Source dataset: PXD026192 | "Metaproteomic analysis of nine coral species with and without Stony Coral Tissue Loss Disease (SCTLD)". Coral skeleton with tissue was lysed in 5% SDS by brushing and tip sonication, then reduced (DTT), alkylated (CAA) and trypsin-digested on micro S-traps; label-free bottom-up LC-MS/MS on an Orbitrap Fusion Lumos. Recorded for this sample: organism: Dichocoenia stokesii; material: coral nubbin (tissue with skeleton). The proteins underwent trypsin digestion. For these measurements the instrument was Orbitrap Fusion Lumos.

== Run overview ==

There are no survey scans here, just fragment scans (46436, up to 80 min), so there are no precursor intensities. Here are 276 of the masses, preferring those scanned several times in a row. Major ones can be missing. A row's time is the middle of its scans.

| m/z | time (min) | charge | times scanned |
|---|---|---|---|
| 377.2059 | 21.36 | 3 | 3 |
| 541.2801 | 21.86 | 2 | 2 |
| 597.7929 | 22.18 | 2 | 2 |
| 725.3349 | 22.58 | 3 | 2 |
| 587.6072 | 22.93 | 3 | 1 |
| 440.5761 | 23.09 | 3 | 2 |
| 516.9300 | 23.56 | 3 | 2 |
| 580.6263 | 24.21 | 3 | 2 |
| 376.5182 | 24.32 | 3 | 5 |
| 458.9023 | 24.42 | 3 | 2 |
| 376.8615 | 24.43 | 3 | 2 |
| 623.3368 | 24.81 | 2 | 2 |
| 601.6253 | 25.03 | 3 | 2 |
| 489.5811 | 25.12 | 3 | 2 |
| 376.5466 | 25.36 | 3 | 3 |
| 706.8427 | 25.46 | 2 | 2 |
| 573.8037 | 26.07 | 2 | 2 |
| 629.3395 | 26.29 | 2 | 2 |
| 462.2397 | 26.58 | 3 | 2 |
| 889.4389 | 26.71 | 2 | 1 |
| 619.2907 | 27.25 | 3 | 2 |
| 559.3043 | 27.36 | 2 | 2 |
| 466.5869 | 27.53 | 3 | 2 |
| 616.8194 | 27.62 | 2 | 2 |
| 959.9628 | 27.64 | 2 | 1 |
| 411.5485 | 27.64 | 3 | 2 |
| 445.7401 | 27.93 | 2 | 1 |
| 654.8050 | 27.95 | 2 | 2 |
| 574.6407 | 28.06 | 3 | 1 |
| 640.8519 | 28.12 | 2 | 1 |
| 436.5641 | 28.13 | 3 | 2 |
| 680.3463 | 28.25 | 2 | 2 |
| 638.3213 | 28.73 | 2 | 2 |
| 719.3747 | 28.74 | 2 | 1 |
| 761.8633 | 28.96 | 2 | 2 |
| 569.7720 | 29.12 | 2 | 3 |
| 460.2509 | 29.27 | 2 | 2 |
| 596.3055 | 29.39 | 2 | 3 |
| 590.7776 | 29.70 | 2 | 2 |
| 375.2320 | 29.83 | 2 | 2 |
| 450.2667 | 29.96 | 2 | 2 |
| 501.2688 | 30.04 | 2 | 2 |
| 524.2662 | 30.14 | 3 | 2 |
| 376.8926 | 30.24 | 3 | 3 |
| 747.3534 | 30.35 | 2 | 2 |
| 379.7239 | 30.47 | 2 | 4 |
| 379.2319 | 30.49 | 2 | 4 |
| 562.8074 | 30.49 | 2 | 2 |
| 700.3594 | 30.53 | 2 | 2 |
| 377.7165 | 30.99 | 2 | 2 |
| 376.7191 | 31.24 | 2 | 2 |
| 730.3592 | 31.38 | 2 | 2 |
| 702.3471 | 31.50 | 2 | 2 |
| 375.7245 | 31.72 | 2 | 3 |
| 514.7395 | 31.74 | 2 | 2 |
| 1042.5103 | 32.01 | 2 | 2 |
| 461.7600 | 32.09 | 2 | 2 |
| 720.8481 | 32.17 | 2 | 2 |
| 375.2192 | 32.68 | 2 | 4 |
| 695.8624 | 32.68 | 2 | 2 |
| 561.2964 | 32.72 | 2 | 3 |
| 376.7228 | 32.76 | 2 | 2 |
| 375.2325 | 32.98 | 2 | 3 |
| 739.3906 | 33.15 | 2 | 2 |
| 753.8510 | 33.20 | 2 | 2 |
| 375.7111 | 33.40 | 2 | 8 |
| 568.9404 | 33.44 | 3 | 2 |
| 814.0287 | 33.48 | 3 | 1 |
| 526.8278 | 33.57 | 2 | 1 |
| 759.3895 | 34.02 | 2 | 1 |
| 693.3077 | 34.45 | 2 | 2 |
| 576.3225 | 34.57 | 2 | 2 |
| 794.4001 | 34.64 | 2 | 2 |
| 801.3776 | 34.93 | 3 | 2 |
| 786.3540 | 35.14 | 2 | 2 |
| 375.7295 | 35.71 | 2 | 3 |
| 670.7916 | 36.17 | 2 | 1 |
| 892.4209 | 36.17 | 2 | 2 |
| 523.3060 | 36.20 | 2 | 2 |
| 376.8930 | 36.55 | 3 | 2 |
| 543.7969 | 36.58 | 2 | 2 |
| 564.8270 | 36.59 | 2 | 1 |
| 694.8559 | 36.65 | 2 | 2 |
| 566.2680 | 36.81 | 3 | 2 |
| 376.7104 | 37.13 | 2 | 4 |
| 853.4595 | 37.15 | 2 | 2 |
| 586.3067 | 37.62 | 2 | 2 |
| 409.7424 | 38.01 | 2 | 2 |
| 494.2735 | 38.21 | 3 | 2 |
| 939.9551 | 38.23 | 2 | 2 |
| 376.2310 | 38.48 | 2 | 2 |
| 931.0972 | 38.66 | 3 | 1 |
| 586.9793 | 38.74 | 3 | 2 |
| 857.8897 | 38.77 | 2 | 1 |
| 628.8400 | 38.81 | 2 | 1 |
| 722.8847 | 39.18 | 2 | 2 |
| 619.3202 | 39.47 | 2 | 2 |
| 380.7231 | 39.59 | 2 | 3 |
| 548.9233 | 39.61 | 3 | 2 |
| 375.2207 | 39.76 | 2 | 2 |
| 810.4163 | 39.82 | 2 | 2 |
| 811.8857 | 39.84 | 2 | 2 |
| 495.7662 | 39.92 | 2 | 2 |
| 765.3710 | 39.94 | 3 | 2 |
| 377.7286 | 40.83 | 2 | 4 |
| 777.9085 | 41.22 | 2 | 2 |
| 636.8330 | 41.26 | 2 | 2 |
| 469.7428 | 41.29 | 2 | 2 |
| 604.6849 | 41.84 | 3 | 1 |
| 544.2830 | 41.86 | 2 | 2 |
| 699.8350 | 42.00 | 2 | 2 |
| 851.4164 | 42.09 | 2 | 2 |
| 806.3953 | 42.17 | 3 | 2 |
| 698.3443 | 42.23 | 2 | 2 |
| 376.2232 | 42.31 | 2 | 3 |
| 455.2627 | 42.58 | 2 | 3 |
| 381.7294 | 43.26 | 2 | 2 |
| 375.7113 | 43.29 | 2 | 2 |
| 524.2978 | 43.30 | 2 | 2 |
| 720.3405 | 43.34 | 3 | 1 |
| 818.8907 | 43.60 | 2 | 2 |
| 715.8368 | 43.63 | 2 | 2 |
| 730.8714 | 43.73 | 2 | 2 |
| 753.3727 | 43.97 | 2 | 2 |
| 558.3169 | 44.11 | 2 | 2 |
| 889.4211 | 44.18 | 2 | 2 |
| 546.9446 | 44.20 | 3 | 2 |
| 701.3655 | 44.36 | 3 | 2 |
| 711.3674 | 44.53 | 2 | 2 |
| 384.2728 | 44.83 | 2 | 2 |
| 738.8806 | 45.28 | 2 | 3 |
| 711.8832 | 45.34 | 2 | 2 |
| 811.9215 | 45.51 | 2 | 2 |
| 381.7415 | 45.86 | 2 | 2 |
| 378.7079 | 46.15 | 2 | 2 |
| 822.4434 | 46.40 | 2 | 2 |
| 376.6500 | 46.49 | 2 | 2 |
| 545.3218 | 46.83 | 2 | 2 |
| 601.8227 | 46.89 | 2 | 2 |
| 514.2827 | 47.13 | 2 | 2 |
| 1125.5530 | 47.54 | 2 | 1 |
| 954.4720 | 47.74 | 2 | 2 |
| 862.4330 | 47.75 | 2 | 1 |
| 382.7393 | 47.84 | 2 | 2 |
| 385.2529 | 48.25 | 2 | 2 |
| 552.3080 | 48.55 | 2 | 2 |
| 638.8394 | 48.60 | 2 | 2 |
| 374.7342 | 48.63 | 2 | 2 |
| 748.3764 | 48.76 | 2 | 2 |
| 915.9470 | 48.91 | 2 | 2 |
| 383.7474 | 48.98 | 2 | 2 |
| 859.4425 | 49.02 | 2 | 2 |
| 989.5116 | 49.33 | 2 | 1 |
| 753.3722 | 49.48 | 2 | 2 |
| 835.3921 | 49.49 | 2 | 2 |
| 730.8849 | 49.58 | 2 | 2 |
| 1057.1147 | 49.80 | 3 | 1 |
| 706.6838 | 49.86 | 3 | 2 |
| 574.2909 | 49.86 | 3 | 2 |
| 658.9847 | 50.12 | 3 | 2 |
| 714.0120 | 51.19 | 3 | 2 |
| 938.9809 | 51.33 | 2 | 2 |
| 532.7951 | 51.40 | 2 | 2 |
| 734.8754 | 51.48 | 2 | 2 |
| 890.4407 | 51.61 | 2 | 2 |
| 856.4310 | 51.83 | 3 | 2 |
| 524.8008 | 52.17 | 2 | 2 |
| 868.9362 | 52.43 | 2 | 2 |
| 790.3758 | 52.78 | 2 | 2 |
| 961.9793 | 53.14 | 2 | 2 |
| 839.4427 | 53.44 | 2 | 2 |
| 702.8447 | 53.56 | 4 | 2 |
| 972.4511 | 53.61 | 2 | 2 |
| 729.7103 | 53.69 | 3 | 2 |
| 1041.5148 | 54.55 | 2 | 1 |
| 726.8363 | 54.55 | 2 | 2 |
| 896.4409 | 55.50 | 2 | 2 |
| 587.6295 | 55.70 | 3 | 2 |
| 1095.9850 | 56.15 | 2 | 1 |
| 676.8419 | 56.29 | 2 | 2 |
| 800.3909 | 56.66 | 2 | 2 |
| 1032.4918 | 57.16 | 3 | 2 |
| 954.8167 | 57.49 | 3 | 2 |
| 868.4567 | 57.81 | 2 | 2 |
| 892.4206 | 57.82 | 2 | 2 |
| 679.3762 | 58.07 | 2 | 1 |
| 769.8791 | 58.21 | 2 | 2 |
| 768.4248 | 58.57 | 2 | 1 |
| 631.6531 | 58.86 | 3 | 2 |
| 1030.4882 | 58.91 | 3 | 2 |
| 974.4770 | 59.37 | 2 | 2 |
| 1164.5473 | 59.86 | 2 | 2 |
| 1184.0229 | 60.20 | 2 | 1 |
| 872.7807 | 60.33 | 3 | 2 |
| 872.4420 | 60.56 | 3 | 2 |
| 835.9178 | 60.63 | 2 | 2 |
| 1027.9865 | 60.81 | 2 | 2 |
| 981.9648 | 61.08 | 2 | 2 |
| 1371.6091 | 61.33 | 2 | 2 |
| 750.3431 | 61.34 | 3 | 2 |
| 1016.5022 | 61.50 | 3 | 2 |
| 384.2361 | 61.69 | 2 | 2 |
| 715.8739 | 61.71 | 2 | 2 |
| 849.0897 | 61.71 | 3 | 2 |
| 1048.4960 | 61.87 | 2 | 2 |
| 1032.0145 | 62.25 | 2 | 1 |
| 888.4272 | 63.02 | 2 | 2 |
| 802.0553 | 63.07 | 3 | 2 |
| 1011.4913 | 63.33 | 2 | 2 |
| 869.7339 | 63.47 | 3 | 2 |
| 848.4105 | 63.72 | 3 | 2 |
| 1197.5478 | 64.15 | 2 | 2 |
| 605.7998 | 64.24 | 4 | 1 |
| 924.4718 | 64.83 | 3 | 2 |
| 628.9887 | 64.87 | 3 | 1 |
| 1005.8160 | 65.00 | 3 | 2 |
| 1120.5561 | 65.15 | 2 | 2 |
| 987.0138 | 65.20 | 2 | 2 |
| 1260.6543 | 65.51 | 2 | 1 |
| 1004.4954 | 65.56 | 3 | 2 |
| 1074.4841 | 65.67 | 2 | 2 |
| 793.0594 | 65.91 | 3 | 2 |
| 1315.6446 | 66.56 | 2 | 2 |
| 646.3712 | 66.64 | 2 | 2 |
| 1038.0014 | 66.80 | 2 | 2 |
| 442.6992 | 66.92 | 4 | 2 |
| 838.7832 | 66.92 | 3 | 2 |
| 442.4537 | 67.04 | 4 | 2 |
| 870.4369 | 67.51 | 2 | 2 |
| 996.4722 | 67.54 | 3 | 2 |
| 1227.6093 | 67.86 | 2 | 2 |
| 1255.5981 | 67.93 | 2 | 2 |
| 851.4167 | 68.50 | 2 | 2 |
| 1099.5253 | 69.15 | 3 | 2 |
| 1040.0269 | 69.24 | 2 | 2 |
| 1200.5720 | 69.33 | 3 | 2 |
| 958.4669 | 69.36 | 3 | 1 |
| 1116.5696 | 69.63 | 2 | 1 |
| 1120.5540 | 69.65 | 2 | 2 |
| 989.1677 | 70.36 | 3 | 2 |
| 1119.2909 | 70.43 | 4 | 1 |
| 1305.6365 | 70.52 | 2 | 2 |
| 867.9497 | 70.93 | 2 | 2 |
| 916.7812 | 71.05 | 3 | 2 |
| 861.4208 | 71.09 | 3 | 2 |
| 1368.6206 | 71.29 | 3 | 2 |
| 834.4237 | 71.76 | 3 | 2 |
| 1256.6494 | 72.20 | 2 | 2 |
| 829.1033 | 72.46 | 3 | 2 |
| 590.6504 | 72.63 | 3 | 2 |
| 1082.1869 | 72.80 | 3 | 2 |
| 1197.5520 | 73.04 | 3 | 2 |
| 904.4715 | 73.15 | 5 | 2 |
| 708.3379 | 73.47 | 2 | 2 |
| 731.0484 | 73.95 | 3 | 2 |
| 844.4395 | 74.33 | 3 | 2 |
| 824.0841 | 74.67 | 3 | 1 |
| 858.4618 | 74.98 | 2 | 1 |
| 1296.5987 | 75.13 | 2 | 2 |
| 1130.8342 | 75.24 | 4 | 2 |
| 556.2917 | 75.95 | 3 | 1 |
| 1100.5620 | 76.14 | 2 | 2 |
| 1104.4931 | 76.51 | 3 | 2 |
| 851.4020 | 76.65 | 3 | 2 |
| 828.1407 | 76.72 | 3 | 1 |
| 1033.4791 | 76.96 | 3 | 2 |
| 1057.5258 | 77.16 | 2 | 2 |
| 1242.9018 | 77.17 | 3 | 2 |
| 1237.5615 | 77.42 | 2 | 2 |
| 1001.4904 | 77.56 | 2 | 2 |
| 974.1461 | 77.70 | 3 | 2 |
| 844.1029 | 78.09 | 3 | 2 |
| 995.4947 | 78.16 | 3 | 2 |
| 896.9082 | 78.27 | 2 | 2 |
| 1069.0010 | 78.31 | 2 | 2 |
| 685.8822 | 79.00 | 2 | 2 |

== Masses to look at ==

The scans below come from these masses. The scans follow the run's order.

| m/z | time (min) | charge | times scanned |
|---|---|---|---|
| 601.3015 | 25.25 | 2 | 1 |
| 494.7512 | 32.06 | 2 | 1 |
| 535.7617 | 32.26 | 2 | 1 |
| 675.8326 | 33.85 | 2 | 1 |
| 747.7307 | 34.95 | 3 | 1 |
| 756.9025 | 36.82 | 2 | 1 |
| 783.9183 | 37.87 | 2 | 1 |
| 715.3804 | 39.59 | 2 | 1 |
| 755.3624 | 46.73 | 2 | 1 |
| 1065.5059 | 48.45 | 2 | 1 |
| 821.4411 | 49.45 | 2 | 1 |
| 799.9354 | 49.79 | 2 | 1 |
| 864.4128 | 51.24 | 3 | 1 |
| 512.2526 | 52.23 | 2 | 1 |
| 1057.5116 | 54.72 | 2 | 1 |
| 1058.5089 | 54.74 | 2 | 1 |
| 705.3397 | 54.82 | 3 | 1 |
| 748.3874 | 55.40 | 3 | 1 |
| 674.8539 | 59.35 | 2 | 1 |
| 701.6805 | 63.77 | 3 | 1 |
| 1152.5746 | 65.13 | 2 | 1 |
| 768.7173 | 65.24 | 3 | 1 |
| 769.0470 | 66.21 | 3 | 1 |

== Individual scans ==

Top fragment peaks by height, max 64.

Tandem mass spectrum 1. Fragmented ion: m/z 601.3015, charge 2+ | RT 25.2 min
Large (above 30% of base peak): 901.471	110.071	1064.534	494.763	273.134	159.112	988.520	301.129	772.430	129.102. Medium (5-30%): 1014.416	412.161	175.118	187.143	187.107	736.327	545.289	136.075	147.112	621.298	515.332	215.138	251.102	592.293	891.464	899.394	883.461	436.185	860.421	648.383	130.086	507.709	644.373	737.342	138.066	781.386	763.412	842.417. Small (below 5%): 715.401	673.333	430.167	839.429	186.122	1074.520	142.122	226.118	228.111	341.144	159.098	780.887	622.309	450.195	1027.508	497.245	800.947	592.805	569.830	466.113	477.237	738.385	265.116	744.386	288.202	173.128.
Peaks accounted for: 110.071 is immonium H | 136.075 is immonium Y | 175.118 is y1 | 273.134 is a2 | 288.202 is y2 | 301.129 is b2 | 412.161 is b3-18 | 430.167 is b3 | 515.332 is y4 | 592.293 is prec-18^2+ | 644.373 is y5 | 715.401 is y6 | 772.430 is y7 | 883.461 is y8-18 | 901.471 is y8 | 1064.534 is y9
Peptide: HYEGAEQVLR, confident, 99%

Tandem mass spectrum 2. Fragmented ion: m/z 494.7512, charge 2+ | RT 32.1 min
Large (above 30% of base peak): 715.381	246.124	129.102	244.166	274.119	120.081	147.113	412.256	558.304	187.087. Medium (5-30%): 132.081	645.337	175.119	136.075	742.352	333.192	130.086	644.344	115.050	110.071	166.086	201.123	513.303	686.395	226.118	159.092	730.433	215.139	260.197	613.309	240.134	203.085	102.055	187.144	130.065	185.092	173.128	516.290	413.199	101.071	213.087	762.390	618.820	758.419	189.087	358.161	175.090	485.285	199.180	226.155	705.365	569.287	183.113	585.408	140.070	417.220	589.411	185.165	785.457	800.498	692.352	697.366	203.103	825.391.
Peaks accounted for: 129.102 is y1-18 | 130.086 is y1-17 | 147.113 is y1 | 159.092 is immonium W | 226.155 is y2-18 | 244.166 is y2 | 246.124 is a2 | 274.119 is b2 | 412.256 is y4 | 513.303 is y5 | 644.344 is y6 | 697.366 is y7-18 | 715.381 is y7
Peptide: SWAMTPAPK, confident, 99%

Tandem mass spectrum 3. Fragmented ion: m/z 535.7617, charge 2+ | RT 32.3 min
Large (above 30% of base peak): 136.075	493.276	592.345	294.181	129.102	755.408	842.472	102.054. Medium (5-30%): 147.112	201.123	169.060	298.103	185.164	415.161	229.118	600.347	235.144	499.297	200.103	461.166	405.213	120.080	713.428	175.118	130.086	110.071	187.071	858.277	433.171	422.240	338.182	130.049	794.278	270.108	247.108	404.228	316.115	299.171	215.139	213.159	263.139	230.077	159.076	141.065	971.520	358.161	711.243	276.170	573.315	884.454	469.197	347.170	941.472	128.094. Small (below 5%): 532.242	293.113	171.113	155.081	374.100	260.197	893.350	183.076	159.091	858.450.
Peaks accounted for: 102.054 is a1 | 120.080 is immonium F | 129.102 is y1-18 | 130.086 is y1-17 | 136.075 is immonium Y | 147.112 is y1 | 159.076 is a2 | 169.060 is b2-18 | 171.113 is int(VA) | 187.071 is b2 | 200.103 is int(AQ) | 235.144 is int(YV-28) | 263.139 is int(YV) | 276.170 is y2-18 | 293.113 is int(EY) | 294.181 is y2 | 298.103 is b3-18 | 299.171 is int(VAQ) | 316.115 is b3 | 347.170 is int(AQF) | 404.228 is y3-18 | 405.213 is y3-17 | 422.240 is y3 | 461.166 is b4-18 | 493.276 is y4 | 592.345 is y5 | 755.408 is y6 | 884.454 is y7 | 941.472 is y8
Peptide: EGEYVAQFK, confident, 99%

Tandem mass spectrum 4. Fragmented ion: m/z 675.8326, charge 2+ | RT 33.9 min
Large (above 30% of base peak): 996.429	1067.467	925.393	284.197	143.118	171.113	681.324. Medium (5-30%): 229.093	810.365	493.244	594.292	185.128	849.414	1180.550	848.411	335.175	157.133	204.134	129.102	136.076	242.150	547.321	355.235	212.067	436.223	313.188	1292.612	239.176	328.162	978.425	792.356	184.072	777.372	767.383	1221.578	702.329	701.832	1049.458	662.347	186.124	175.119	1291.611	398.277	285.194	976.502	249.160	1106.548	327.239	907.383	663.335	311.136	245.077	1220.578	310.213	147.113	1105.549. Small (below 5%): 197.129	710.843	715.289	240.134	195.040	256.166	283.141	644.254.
Peaks accounted for: 129.102 is y1-18 | 143.118 is a2 | 147.113 is y1 | 157.133 is int(LA-28) | 171.113 is b2 | 185.128 is int(LA) | 186.124 is y2-18 | 204.134 is y2 | 245.077 is int(DE) | 256.166 is int(LAA) | 284.197 is b3 | 327.239 is a4 | 335.175 is y3 | 355.235 is b4 | 436.223 is y4 | 493.244 is y5 | 594.292 is y6 | 681.324 is y7 | 792.356 is y8-18 | 810.365 is y8 | 907.383 is y9-18 | 925.393 is y9 | 978.425 is y10-18 | 996.429 is y10 | 1049.458 is y11-18 | 1067.467 is y11 | 1180.550 is y12
Peptide: GILAADESTGTMGK, confident, 99%

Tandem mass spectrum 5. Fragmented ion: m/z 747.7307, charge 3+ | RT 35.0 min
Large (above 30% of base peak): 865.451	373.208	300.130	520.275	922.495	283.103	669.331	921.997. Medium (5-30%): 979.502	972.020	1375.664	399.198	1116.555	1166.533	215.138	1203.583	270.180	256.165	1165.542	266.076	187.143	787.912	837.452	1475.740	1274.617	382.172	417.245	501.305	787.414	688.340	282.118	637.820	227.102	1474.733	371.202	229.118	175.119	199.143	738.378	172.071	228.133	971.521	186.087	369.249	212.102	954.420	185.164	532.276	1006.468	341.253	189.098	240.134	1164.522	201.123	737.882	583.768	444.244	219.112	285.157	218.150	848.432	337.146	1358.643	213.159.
Peaks accounted for: 172.071 is b2 | 185.164 is int(VI-28) | 186.087 is int(GQ) | 199.143 is int(VV) | 201.123 is int(VT) | 212.102 is int(NP) | 213.159 is int(VI) | 228.133 is int(QV) | 256.165 is int(GVV) | 270.180 is int(VIG) | 282.118 is b3-18 | 283.103 is b3-17 | 285.157 is int(GQV) | 300.130 is b3 | 369.249 is int(VIGV) | 371.202 is a4 | 382.172 is b4-17 | 399.198 is b4 | 417.245 is y4 | 532.276 is y5 | 637.820 is y12^2+ | 669.331 is y6 | 688.340 is y13^2+ | 737.882 is y14^2+ | 738.378 is y14^2+ isotope | 787.414 is y15^2+ | 787.912 is y15^2+ isotope | 848.432 is y8-17 | 865.451 is y8 | 921.997 is y18^2+ | 922.495 is y18^2+ isotope | 971.521 is y19^2+ | 979.502 is y9 | 1116.555 is y10 | 1203.583 is y11 | 1274.617 is y12 | 1358.643 is y13-17 | 1375.664 is y13 | 1474.733 is y14 | 1475.740 is y14 isotope
Peptide: NGQVIGVVVTASHNPVHDNGVK, confident, 99%

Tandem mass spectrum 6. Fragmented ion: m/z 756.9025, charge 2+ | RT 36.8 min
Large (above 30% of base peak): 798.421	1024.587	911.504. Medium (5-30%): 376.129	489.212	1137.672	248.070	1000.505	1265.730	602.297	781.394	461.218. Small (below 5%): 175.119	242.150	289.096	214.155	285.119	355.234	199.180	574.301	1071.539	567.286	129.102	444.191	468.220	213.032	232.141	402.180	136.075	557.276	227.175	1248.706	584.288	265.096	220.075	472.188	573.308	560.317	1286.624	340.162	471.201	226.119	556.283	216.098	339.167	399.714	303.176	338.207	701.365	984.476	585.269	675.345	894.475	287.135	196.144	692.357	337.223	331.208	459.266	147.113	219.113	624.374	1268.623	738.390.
Peaks accounted for: 175.119 is y1 | 199.180 is int(LI-28) | 214.155 is int(QL-28) | 220.075 is a2 | 226.119 is int(PQ) | 227.175 is int(LI) | 232.141 is y2 | 242.150 is int(QL) | 248.070 is b2 | 289.096 is int(C[Carbamidomethyl]Q) | 331.208 is y3 | 340.162 is int(PQN) | 355.234 is int(QLI) | 376.129 is b3 | 399.714 is y7^2+ | 402.180 is int(C[Carbamidomethyl]QL) | 459.266 is y4 | 461.218 is a4 | 468.220 is int(PQNQ) | 471.201 is b4-18 | 472.188 is b4-17 | 489.212 is b4 | 556.283 is y5-17 | 567.286 is int(PQNQV) | 573.308 is y5 | 574.301 is a5 | 584.288 is b5-18 | 585.269 is b5-17 | 602.297 is b5 | 701.365 is y6 | 781.394 is y7-17 | 798.421 is y7 | 894.475 is y8-17 | 911.504 is y8 | 1024.587 is y9 | 1137.672 is y10 | 1248.706 is y11-17 | 1265.730 is y11
Peptide: SC[Carbamidomethyl]QLIIPQNQVGR, confident, 99%

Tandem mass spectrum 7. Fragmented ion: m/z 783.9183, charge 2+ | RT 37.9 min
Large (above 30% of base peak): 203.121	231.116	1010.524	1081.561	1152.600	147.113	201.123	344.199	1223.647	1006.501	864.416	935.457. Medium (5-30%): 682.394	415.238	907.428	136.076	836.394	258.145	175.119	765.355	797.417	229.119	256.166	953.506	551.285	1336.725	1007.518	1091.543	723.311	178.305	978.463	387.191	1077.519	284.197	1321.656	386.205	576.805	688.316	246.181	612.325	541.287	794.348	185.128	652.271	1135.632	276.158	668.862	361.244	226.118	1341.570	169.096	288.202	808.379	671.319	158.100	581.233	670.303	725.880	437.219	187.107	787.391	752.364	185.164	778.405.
Peaks accounted for: 147.113 is y1 | 185.128 is int(LA) | 203.121 is a2 | 231.116 is b2 | 246.181 is y2 | 256.166 is int(LAA) | 284.197 is int(VLA) | 344.199 is b3 | 415.238 is b4 | 541.287 is y11^2+ | 576.805 is y12^2+ | 612.325 is y13^2+ | 668.862 is y14^2+ | 682.394 is y6 | 797.417 is y7 | 953.506 is y9 | 1010.524 is y10 | 1081.561 is y11 | 1152.600 is y12 | 1223.647 is y13 | 1321.656 is b14 | 1336.725 is y14
Peptide: MVLAAAGGVDHDALVK, confident, 99%

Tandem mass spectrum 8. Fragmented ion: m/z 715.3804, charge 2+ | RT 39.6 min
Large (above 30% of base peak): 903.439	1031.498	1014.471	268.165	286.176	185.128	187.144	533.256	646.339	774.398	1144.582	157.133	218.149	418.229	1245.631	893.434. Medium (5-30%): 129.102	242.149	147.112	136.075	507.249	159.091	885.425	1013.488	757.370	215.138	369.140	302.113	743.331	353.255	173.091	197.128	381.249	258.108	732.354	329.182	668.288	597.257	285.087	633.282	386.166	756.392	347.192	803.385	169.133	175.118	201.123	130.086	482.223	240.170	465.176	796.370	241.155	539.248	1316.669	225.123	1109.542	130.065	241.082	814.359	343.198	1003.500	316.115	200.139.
Peaks accounted for: 129.102 is y1-18 | 130.086 is y1-17 | 147.112 is y1 | 157.133 is a2 | 173.091 is int(AT) | 185.128 is b2 | 187.144 is int(TL-28) | 197.128 is int(TL-18) | 200.139 is y2-18 | 201.123 is y2-17 | 215.138 is int(TL) | 218.149 is y2 | 242.149 is int(LQ) | 258.108 is int(QE) | 268.165 is b3-18 | 286.176 is b3 | 316.115 is int(DAE) | 329.182 is y3-18 | 343.198 is int(TLQ) | 347.192 is y3 | 381.249 is b4-18 | 386.166 is int(QEQ) | 418.229 is y4 | 507.249 is y9-18^2+ | 533.256 is y5 | 646.339 is y6 | 756.392 is y7-18 | 757.370 is y7-17 | 774.398 is y7 | 885.425 is y8-18 | 903.439 is y8 | 1013.488 is y9-18 | 1014.471 is y9-17 | 1031.498 is y9 | 1144.582 is y10 | 1245.631 is y11 | 1316.669 is y12
Peptide: LATLQEQLDAEAK, confident, 99%

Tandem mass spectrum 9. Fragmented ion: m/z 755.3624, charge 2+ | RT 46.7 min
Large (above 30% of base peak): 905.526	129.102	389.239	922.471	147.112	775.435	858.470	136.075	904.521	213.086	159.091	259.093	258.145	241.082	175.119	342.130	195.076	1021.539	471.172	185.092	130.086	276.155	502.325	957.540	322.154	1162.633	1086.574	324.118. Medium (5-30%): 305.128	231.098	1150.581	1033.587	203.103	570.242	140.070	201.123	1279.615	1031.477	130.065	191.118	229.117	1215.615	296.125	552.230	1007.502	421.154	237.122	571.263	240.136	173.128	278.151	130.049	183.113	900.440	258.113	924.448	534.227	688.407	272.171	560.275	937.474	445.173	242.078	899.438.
Peaks accounted for: 129.102 is y1-18 | 130.086 is y1-17 | 147.112 is y1 | 159.091 is immonium W | 203.103 is a2 | 213.086 is b2-18 | 231.098 is b2 | 258.145 is y2-18 | 276.155 is y2 | 342.130 is b3-18 | 389.239 is y3 | 421.154 is int(M[Oxidation]SW) | 471.172 is b4-18 | 502.325 is y4 | 570.242 is b5-18 | 688.407 is y5 | 775.435 is y6 | 858.470 is y7-64 | 922.471 is y7 | 957.540 is y8-64 | 1021.539 is y8 | 1150.581 is y9 | 1279.615 is y10
Peptide: ETEEVM[Oxidation]SWILEK, confident, 99%

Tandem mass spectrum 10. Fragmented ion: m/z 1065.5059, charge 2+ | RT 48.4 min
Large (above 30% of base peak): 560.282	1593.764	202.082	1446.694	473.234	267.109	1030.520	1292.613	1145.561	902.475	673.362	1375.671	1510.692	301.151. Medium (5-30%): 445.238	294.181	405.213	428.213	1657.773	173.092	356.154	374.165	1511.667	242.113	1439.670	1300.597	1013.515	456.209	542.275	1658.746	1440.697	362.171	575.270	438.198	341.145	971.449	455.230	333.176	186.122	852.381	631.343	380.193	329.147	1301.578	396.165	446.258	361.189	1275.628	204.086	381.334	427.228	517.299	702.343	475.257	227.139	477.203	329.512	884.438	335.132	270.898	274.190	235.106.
Peaks accounted for: 173.092 is b2 | 202.082 is int(SN) | 242.113 is b3-18 | 267.109 is int(HE) | 294.181 is y2 | 301.151 is int(SNV) | 356.154 is b4-18 | 361.189 is int(NVF) | 374.165 is b4 | 380.193 is int(IHE) | 405.213 is y3-18 | 445.238 is a5 | 455.230 is b5-18 | 456.209 is b5-17 | 473.234 is b5 | 542.275 is y4-18 | 560.282 is y4 | 673.362 is y5 | 902.475 is y7 | 1013.515 is y8-17 | 1030.520 is y8 | 1145.561 is y9 | 1292.613 is y10 | 1375.671 is y11-64 | 1439.670 is y11 | 1446.694 is y12-64 | 1510.692 is y12 | 1593.764 is y13-64 | 1657.773 is y13
Peptide: ATSNVFAM[Oxidation]FDQTQIHEFK, confident, 99%

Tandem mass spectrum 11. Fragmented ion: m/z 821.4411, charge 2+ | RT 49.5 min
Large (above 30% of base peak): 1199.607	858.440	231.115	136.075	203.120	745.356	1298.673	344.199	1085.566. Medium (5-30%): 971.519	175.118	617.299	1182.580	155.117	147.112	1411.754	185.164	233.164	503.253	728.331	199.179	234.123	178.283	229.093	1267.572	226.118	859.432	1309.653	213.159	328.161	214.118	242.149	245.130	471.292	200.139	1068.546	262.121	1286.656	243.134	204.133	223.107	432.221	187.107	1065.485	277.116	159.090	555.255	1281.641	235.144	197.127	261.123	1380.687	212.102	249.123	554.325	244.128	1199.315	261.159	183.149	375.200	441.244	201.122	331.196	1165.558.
Peaks accounted for: 175.118 is y1 | 185.164 is int(LV-28) | 203.120 is a2 | 213.159 is int(LV) | 214.118 is int(VN) | 229.093 is int(NN) | 231.115 is b2 | 242.149 is int(LQ) | 245.130 is int(ML) | 328.161 is int(VNN) | 344.199 is b3 | 432.221 is y3 | 441.244 is int(LVNN) | 503.253 is y4 | 617.299 is y5 | 728.331 is y6-17 | 745.356 is y6 | 858.440 is y7 | 971.519 is y8 | 1068.546 is y9-17 | 1085.566 is y9 | 1182.580 is y10-17 | 1199.607 is y10 | 1281.641 is y11-17 | 1298.673 is y11 | 1411.754 is y12
Peptide: VMLVNNILQNAQER, confident, 99%

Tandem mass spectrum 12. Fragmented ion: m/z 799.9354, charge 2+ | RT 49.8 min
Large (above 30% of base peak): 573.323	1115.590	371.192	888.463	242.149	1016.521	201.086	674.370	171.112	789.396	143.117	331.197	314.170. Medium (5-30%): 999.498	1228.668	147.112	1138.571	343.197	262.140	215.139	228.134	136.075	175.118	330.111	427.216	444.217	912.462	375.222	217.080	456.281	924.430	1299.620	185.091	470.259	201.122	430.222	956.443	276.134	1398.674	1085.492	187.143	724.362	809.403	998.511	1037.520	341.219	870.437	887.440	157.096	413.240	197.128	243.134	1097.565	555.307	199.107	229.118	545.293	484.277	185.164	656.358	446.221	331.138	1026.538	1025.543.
Peaks accounted for: 143.117 is a2 | 147.112 is y1 | 171.112 is b2 | 187.143 is int(TI-28) | 197.128 is int(TI-18) | 199.107 is int(TP) | 201.086 is int(AE) | 201.122 is int(ID-28) | 215.139 is int(TI) | 217.080 is int(DT) | 228.134 is int(VQ) | 229.118 is int(ID) | 242.149 is b3 | 243.134 is int(EI) | 262.140 is y2 | 314.170 is int(IAE) | 341.219 is int(IVQ) | 343.197 is a4 | 371.192 is b4 | 375.222 is y3 | 413.240 is int(AEIV) | 427.216 is int(PTID) | 456.281 is a5 | 470.259 is int(EIVQ) | 484.277 is b5 | 555.307 is y5-18 | 573.323 is y5 | 656.358 is y6-18 | 674.370 is y6 | 789.396 is y7 | 888.463 is y8 | 998.511 is y9-18 | 999.498 is y9-17 | 1016.521 is y9 | 1026.538 is b10 | 1115.590 is y10 | 1228.668 is y11
Peptide: GIAEIVQVDTPTIDK, confident, 99%

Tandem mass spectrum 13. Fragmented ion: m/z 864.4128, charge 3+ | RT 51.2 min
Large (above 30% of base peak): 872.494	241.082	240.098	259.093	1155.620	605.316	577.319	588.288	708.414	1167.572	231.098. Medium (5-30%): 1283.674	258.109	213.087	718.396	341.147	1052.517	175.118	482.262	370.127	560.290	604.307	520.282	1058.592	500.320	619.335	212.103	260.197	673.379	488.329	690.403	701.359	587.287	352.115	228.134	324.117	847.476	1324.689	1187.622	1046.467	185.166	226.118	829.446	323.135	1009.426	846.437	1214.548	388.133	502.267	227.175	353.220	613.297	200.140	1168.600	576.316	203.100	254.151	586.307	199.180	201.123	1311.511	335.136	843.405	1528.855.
Peaks accounted for: 240.098 is b2-18 | 241.082 is b2-17 | 254.151 is int(VPG) | 258.109 is b2 | 260.197 is y2 | 341.147 is b3-18 | 353.220 is int(VPGV) | 482.262 is int(PGVVE) | 502.267 is y4-18 | 520.282 is y4 | 872.494 is y8 | 1052.517 is y19^2+ | 1058.592 is y10 | 1167.572 is y21^2+ | 1187.622 is y11 | 1214.548 is b22-17^2+ | 1324.689 is y12
Peptide: EQTEGEYTSLEHESVPGVVEMIK, probable, 90%

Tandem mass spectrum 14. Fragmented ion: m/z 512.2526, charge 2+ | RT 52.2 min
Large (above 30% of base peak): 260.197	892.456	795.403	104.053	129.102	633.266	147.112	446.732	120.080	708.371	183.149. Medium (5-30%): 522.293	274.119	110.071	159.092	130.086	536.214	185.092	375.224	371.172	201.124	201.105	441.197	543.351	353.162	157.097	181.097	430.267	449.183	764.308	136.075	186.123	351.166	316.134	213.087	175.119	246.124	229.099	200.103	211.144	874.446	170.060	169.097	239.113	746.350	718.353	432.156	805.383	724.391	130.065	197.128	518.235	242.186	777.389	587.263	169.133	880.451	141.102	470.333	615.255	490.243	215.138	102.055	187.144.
Peaks accounted for: 104.053 is immonium M | 120.080 is immonium F | 129.102 is y1-18 | 130.086 is y1-17 | 147.112 is y1 | 157.097 is int(PS-28) | 159.092 is immonium W | 185.092 is int(PS) | 201.105 is a2 | 229.099 is b2 | 242.186 is y2-18 | 246.124 is int(SW-28) | 260.197 is y2 | 274.119 is int(SW) | 316.134 is b3 | 353.162 is int(PSW-18) | 371.172 is int(PSW) | 375.224 is y3 | 446.732 is y7^2+ | 449.183 is int(WFD) | 522.293 is y4 | 536.214 is int(SWFD) | 633.266 is int(PSWFD) | 708.371 is y5 | 746.350 is int(PSWFDL) | 764.308 is b6 | 777.389 is y6-18 | 795.403 is y6 | 874.446 is y7-18 | 892.456 is y7
Peptide: MPSWFDLK, possible, 50%; else MPSWFDIK, possible, 50%
These differ only by I and L, which have the same mass.

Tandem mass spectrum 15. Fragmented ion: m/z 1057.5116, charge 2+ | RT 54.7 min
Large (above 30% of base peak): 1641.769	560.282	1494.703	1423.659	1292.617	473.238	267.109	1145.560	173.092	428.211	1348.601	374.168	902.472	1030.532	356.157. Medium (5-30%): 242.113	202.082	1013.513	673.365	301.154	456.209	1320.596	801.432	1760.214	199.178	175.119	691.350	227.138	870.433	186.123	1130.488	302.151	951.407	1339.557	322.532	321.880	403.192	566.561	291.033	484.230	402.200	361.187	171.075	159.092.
Relative to scan 10, the neutral mass is about 15.99 Da lighter. Recurring here: that scan's b4, b5, y4, y5, y7, y8, y9 and y10. Shifted by that mass: scan 10's y11 to 1423.659, y12 to 1494.703, y13 to 1641.769.
Peaks accounted for: 173.092 is b2 | 202.082 is int(SN) | 242.113 is b3-18 | 267.109 is int(HE) | 356.157 is b4-18 | 361.187 is int(NVF) | 374.168 is b4 | 402.200 is int(TSNV) | 456.209 is b5-17 | 473.238 is b5 | 560.282 is y4 | 673.365 is y5 | 691.350 is b7 | 801.432 is y6 | 902.472 is y7 | 1013.513 is y8-17 | 1030.532 is y8 | 1145.560 is y9 | 1292.617 is y10 | 1423.659 is y11 | 1494.703 is y12 | 1641.769 is y13
Peptide: ATSNVFAMFDQTQIHEFK, probable, 90%

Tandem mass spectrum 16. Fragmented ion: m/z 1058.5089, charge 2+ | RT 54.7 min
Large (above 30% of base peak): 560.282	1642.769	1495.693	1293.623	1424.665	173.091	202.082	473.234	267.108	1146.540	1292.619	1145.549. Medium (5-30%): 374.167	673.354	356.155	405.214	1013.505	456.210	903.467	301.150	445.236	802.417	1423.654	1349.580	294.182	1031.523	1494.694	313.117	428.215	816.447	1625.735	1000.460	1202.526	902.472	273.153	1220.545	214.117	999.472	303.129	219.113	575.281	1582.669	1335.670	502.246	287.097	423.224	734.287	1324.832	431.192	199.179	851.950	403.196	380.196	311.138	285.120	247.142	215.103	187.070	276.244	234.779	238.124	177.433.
Peaks accounted for: 173.091 is b2 | 202.082 is int(SN) | 214.117 is int(NV) | 219.113 is int(FA) | 267.108 is int(HE) | 285.120 is int(TSN-18) | 294.182 is y2 | 301.150 is int(SNV) | 303.129 is int(TSN) | 356.155 is b4-18 | 374.167 is b4 | 380.196 is int(IHE) | 405.214 is y3-18 | 423.224 is y3 | 456.210 is b5-17 | 473.234 is b5 | 560.282 is y4 | 673.354 is y5 | 902.472 is y7 | 903.467 is y7 isotope | 1013.505 is y8-18 | 1031.523 is y8 | 1146.540 is y9 | 1293.623 is y10 | 1424.665 is y11 | 1495.693 is y12 | 1625.735 is y13-17 | 1642.769 is y13
Peptide: ATSNVFAMFDQ[Deamidated]TQIHEFK picked at isotope +1, possible, 40%; else ATSNVFAMFDQTQ[Deamidated]IHEFK picked at isotope +1, unlikely, 25%; else ATSNVFAMFDQTQIHEFK picked at isotope +2, unlikely, 25%
A deamidated peptide is hard to tell from a heavier isotope of the unmodified one.

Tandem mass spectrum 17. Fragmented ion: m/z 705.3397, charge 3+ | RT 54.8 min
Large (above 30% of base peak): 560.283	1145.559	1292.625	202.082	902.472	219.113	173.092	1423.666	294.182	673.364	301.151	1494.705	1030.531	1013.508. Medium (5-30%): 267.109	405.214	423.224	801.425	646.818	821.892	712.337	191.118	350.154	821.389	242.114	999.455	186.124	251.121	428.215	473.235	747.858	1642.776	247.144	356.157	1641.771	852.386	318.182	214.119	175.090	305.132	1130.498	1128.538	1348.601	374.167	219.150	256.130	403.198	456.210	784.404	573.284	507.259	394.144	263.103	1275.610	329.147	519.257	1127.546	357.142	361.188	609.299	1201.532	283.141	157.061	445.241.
Same neutral mass as scan 15, at another charge and at about the same time. The peaks in common include that scan's y6, y7, y8, y9, y10, y11, y12 and y13.
Peaks accounted for: 173.092 is b2 | 186.124 is int(NV-28) | 191.118 is int(FA-28) | 202.082 is int(SN) | 214.119 is int(NV) | 219.113 is int(FA) | 219.150 is int(VF-28) | 242.114 is b3-18 | 247.144 is int(VF) | 263.103 is int(FD) | 267.109 is int(HE) | 283.141 is int(SNV-18) | 294.182 is y2 | 301.151 is int(SNV) | 318.182 is int(VFA) | 350.154 is int(FAM) | 356.157 is b4-18 | 357.142 is b4-17 | 361.188 is int(NVF) | 374.167 is b4 | 394.144 is int(MFD) | 405.214 is y3-18 | 423.224 is y3 | 445.241 is a5 | 456.210 is b5-17 | 473.235 is b5 | 507.259 is y8-17^2+ | 560.283 is y4 | 573.284 is y9^2+ | 646.818 is y10^2+ | 673.364 is y5 | 712.337 is y11^2+ | 747.858 is y12^2+ | 784.404 is y6-17 | 801.425 is y6 | 821.389 is y13^2+ | 821.892 is y13^2+ isotope | 902.472 is y7 | 1013.508 is y8-17 | 1030.531 is y8 | 1127.546 is y9-18 | 1128.538 is y9-17 | 1145.559 is y9 | 1275.610 is y10-17 | 1292.625 is y10 | 1423.666 is y11 | 1494.705 is y12 | 1641.771 is y13 | 1642.776 is y13 isotope
Peptide: ATSNVFAMFDQTQIHEFK, confident, 99%

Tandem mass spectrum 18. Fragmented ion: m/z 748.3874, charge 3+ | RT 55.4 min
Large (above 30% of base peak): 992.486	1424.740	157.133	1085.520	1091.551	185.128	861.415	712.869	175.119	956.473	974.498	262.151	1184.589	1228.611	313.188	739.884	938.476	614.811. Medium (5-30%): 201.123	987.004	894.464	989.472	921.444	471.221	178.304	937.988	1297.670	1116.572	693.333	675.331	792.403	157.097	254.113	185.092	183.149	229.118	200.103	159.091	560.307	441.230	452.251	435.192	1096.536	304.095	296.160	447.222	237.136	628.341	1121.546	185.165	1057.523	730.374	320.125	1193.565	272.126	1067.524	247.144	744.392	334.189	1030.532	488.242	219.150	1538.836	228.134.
Peaks accounted for: 157.133 is a2 | 175.119 is y1 | 185.128 is b2 | 254.113 is int(SPS-18) | 272.126 is int(SPS) | 334.189 is int(PVH) | 435.192 is int(PSSY) | 614.811 is y10^2+ | 675.331 is y5-18 | 693.333 is y5 | 712.869 is y12^2+ | 792.403 is y6 | 894.464 is y15^2+ | 921.444 is y7 | 937.988 is y16^2+ | 992.486 is y8 | 1091.551 is y9 | 1228.611 is y10 | 1424.740 is y12
Peptide: ALSPSSYLPVHVAEVFNQER, confident, 99%
Probably mixed in: DGMAM[Oxidation]LWDLNEGK, charge 2, m/z 748.33; its peaks: 304.095 is b3 | 447.222 is y4 | 560.307 is y5 | 861.415 is y7 | 974.498 is y8

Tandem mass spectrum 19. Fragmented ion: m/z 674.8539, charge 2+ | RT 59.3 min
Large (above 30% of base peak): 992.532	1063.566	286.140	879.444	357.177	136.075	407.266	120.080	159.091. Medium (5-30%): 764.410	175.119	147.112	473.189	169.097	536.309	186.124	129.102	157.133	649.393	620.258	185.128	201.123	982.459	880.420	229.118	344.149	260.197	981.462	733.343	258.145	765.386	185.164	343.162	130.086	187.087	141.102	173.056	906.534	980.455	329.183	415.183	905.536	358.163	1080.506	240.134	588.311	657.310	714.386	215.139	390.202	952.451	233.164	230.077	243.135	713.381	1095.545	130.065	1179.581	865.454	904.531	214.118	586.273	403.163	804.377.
Peaks accounted for: 120.080 is immonium F | 129.102 is y1-18 | 130.086 is y1-17 | 147.112 is y1 | 157.133 is int(IA-28) | 173.056 is b2 | 185.128 is int(IA) | 201.123 is int(DI-28) | 215.139 is int(IE-28) | 229.118 is int(DI) | 243.135 is int(IE) | 258.145 is a3 | 260.197 is y2 | 286.140 is b3 | 329.183 is a4 | 357.177 is b4 | 358.163 is int(DIE) | 390.202 is int(IEF) | 407.266 is y3 | 415.183 is int(ALDD) | 473.189 is int(DDIE) | 536.309 is y4 | 649.393 is y5 | 879.444 is y7 | 992.532 is y8 | 1063.566 is y9
Peptide: GDIALDDIEFIK, confident, 99%

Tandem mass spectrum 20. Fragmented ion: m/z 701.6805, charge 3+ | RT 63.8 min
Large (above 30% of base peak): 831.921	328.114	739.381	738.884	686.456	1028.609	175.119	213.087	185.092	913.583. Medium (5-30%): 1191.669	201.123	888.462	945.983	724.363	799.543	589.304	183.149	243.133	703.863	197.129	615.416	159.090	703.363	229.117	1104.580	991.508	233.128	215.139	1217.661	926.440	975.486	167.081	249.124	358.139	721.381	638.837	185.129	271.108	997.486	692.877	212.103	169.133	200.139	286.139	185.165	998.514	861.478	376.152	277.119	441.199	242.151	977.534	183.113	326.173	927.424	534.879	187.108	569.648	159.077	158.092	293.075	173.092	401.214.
Peaks accounted for: 158.092 is y1-17 | 159.090 is immonium W | 175.119 is y1 | 185.092 is a2 | 213.087 is b2 | 326.173 is int(PDL) | 328.114 is b3 | 441.199 is b4 | 589.304 is y9^2+ | 638.837 is y10^2+ | 703.363 is y11^2+ | 703.863 is y11^2+ isotope | 738.884 is y12^2+ | 739.381 is y12^2+ isotope | 831.921 is y13^2+ | 888.462 is y14^2+ | 945.983 is y15^2+
Peptide: DPDLWAEVLQESNQFRR, confident, 99%

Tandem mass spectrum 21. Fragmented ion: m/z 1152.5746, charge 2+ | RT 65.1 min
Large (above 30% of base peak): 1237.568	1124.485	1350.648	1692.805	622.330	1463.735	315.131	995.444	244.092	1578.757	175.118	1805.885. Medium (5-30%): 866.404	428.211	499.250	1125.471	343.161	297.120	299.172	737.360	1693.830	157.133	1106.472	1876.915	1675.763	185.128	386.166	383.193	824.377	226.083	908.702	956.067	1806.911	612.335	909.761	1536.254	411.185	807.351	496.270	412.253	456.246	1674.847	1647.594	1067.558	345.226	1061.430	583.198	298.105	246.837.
Peaks accounted for: 157.133 is a2 | 175.118 is y1 | 185.128 is b2 | 226.083 is int(NE-18) | 244.092 is int(NE) | 297.120 is int(NEA-18) | 299.172 is b3 | 315.131 is int(NEA) | 343.161 is int(LND) | 345.226 is y3 | 411.185 is b4-17 | 428.211 is b4 | 456.246 is int(LNDL) | 499.250 is b5 | 612.335 is b6 | 622.330 is y5 | 737.360 is y6 | 824.377 is b8-17 | 866.404 is y7 | 995.444 is y8 | 1067.558 is b10 | 1106.472 is y9-18 | 1124.485 is y9 | 1237.568 is y10 | 1350.648 is y11 | 1463.735 is y12 | 1578.757 is y13 | 1675.763 is y14-17 | 1692.805 is y14 | 1805.885 is y15 | 1876.915 is y16
Peptide: AINEALNDLLIEEEDYNGLR, confident, 99%

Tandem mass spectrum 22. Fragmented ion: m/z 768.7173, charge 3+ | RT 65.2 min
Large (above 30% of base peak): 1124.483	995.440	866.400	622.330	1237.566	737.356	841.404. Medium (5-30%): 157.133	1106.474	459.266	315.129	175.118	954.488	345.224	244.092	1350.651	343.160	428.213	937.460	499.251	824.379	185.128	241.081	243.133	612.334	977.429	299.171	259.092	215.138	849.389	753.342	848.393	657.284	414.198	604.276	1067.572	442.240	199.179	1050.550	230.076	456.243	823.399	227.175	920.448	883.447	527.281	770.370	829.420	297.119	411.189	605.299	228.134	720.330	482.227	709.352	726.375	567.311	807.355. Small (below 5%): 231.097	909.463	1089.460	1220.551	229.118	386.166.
The same neutral mass as scan 21, in a different charge state and at about the same time. Shared peaks include that scan's y3, y5, y6, y7, y8, y9, y10 and y11.
Peaks accounted for: 157.133 is a2 | 175.118 is y1 | 185.128 is b2 | 199.179 is int(LL-28) | 215.138 is int(IE-28) | 227.175 is int(LL) | 228.134 is int(IN) | 229.118 is int(DL) | 230.076 is int(ND) | 231.097 is int(EE-28) | 241.081 is int(EE-18) | 243.133 is int(IE) | 244.092 is int(NE) | 259.092 is int(EE) | 297.119 is int(NEA-18) | 299.171 is b3 | 315.129 is int(NEA) | 343.160 is int(LND) | 345.224 is y3 | 411.189 is b4-17 | 414.198 is int(ALND) | 428.213 is b4 | 442.240 is y4-17 | 456.243 is int(LNDL) | 459.266 is y4 | 482.227 is b5-17 | 499.251 is b5 | 605.299 is y5-17 | 612.334 is b6 | 622.330 is y5 | 709.352 is b7-17 | 720.330 is y6-17 | 726.375 is b7 | 737.356 is y6 | 823.399 is b8-18 | 824.379 is b8-17 | 841.404 is b8 | 848.393 is y7-18 | 849.389 is y7-18 isotope | 866.400 is y7 | 937.460 is b9-17 | 954.488 is b9 | 977.429 is y8-18 | 995.440 is y8 | 1050.550 is b10-17 | 1067.572 is b10 | 1106.474 is y9-18 | 1124.483 is y9 | 1220.551 is y10-17 | 1237.566 is y10 | 1350.651 is y11
Peptide: AINEALNDLLIEEEDYNGLR, confident, 99%

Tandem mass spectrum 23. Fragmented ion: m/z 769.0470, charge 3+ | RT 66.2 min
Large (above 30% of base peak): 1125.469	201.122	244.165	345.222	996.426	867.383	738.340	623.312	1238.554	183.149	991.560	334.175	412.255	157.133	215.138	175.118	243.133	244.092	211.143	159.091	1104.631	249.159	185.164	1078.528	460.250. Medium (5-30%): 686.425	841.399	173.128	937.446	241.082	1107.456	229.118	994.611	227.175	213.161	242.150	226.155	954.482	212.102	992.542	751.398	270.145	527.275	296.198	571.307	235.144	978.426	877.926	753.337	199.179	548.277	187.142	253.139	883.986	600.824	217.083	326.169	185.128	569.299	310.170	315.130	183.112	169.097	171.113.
Relative to scan 21, the neutral mass is about 0.98 Da heavier. The peaks in common include scan 21's b2, y1 and y3. Moved by the same mass: scan 21's y5 to 623.312, y6 to 738.340, y7 to 867.383, y8 to 996.426, y9 to 1125.469.
Peaks accounted for: 157.133 is a2 | 175.118 is y1 | 185.128 is b2 | 315.130 is int(NEA) | 345.222 is y3 | 460.250 is y4 | 623.312 is y5 | 738.340 is y6 | 841.399 is b8 | 867.383 is y7 | 954.482 is b9 | 978.426 is y8-18 | 996.426 is y8 | 1107.456 is y9-18 | 1125.469 is y9 | 1238.554 is y10
Peptide: AINEALNDLLIEEEDYN[Deamidated]GLR, confident, 99%

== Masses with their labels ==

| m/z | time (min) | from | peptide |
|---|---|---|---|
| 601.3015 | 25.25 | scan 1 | HYEGAEQVLR |
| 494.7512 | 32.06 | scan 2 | SWAMTPAPK |
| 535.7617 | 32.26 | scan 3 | EGEYVAQFK |
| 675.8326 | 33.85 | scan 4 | GILAADESTGTMGK |
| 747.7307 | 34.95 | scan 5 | NGQVIGVVVTASHNPVHDNGVK |
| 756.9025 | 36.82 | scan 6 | SC[Carbamidomethyl]QLIIPQNQVGR |
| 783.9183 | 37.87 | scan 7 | MVLAAAGGVDHDALVK |
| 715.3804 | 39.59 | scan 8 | LATLQEQLDAEAK |
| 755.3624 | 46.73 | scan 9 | ETEEVM[Oxidation]SWILEK |
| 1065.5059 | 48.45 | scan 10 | ATSNVFAM[Oxidation]FDQTQIHEFK |
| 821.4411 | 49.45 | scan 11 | VMLVNNILQNAQER |
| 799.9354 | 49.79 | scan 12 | GIAEIVQVDTPTIDK |
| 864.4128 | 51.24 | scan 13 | EQTEGEYTSLEHESVPGVVEMIK |
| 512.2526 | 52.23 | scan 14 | MPSWFDLK (I or L uncertain) |
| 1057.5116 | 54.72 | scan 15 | ATSNVFAMFDQTQIHEFK |
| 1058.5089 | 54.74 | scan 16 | ATSNVFAMFDQ[Deamidated]TQIHEFK picked at isotope +1 (uncertain) |
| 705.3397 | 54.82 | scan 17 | ATSNVFAMFDQTQIHEFK |
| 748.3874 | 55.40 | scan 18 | ALSPSSYLPVHVAEVFNQER |
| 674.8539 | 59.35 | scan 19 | GDIALDDIEFIK |
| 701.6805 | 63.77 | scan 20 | DPDLWAEVLQESNQFRR |
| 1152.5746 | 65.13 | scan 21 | AINEALNDLLIEEEDYNGLR |
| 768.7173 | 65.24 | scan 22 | AINEALNDLLIEEEDYNGLR |
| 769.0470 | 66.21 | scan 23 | AINEALNDLLIEEEDYN[Deamidated]GLR |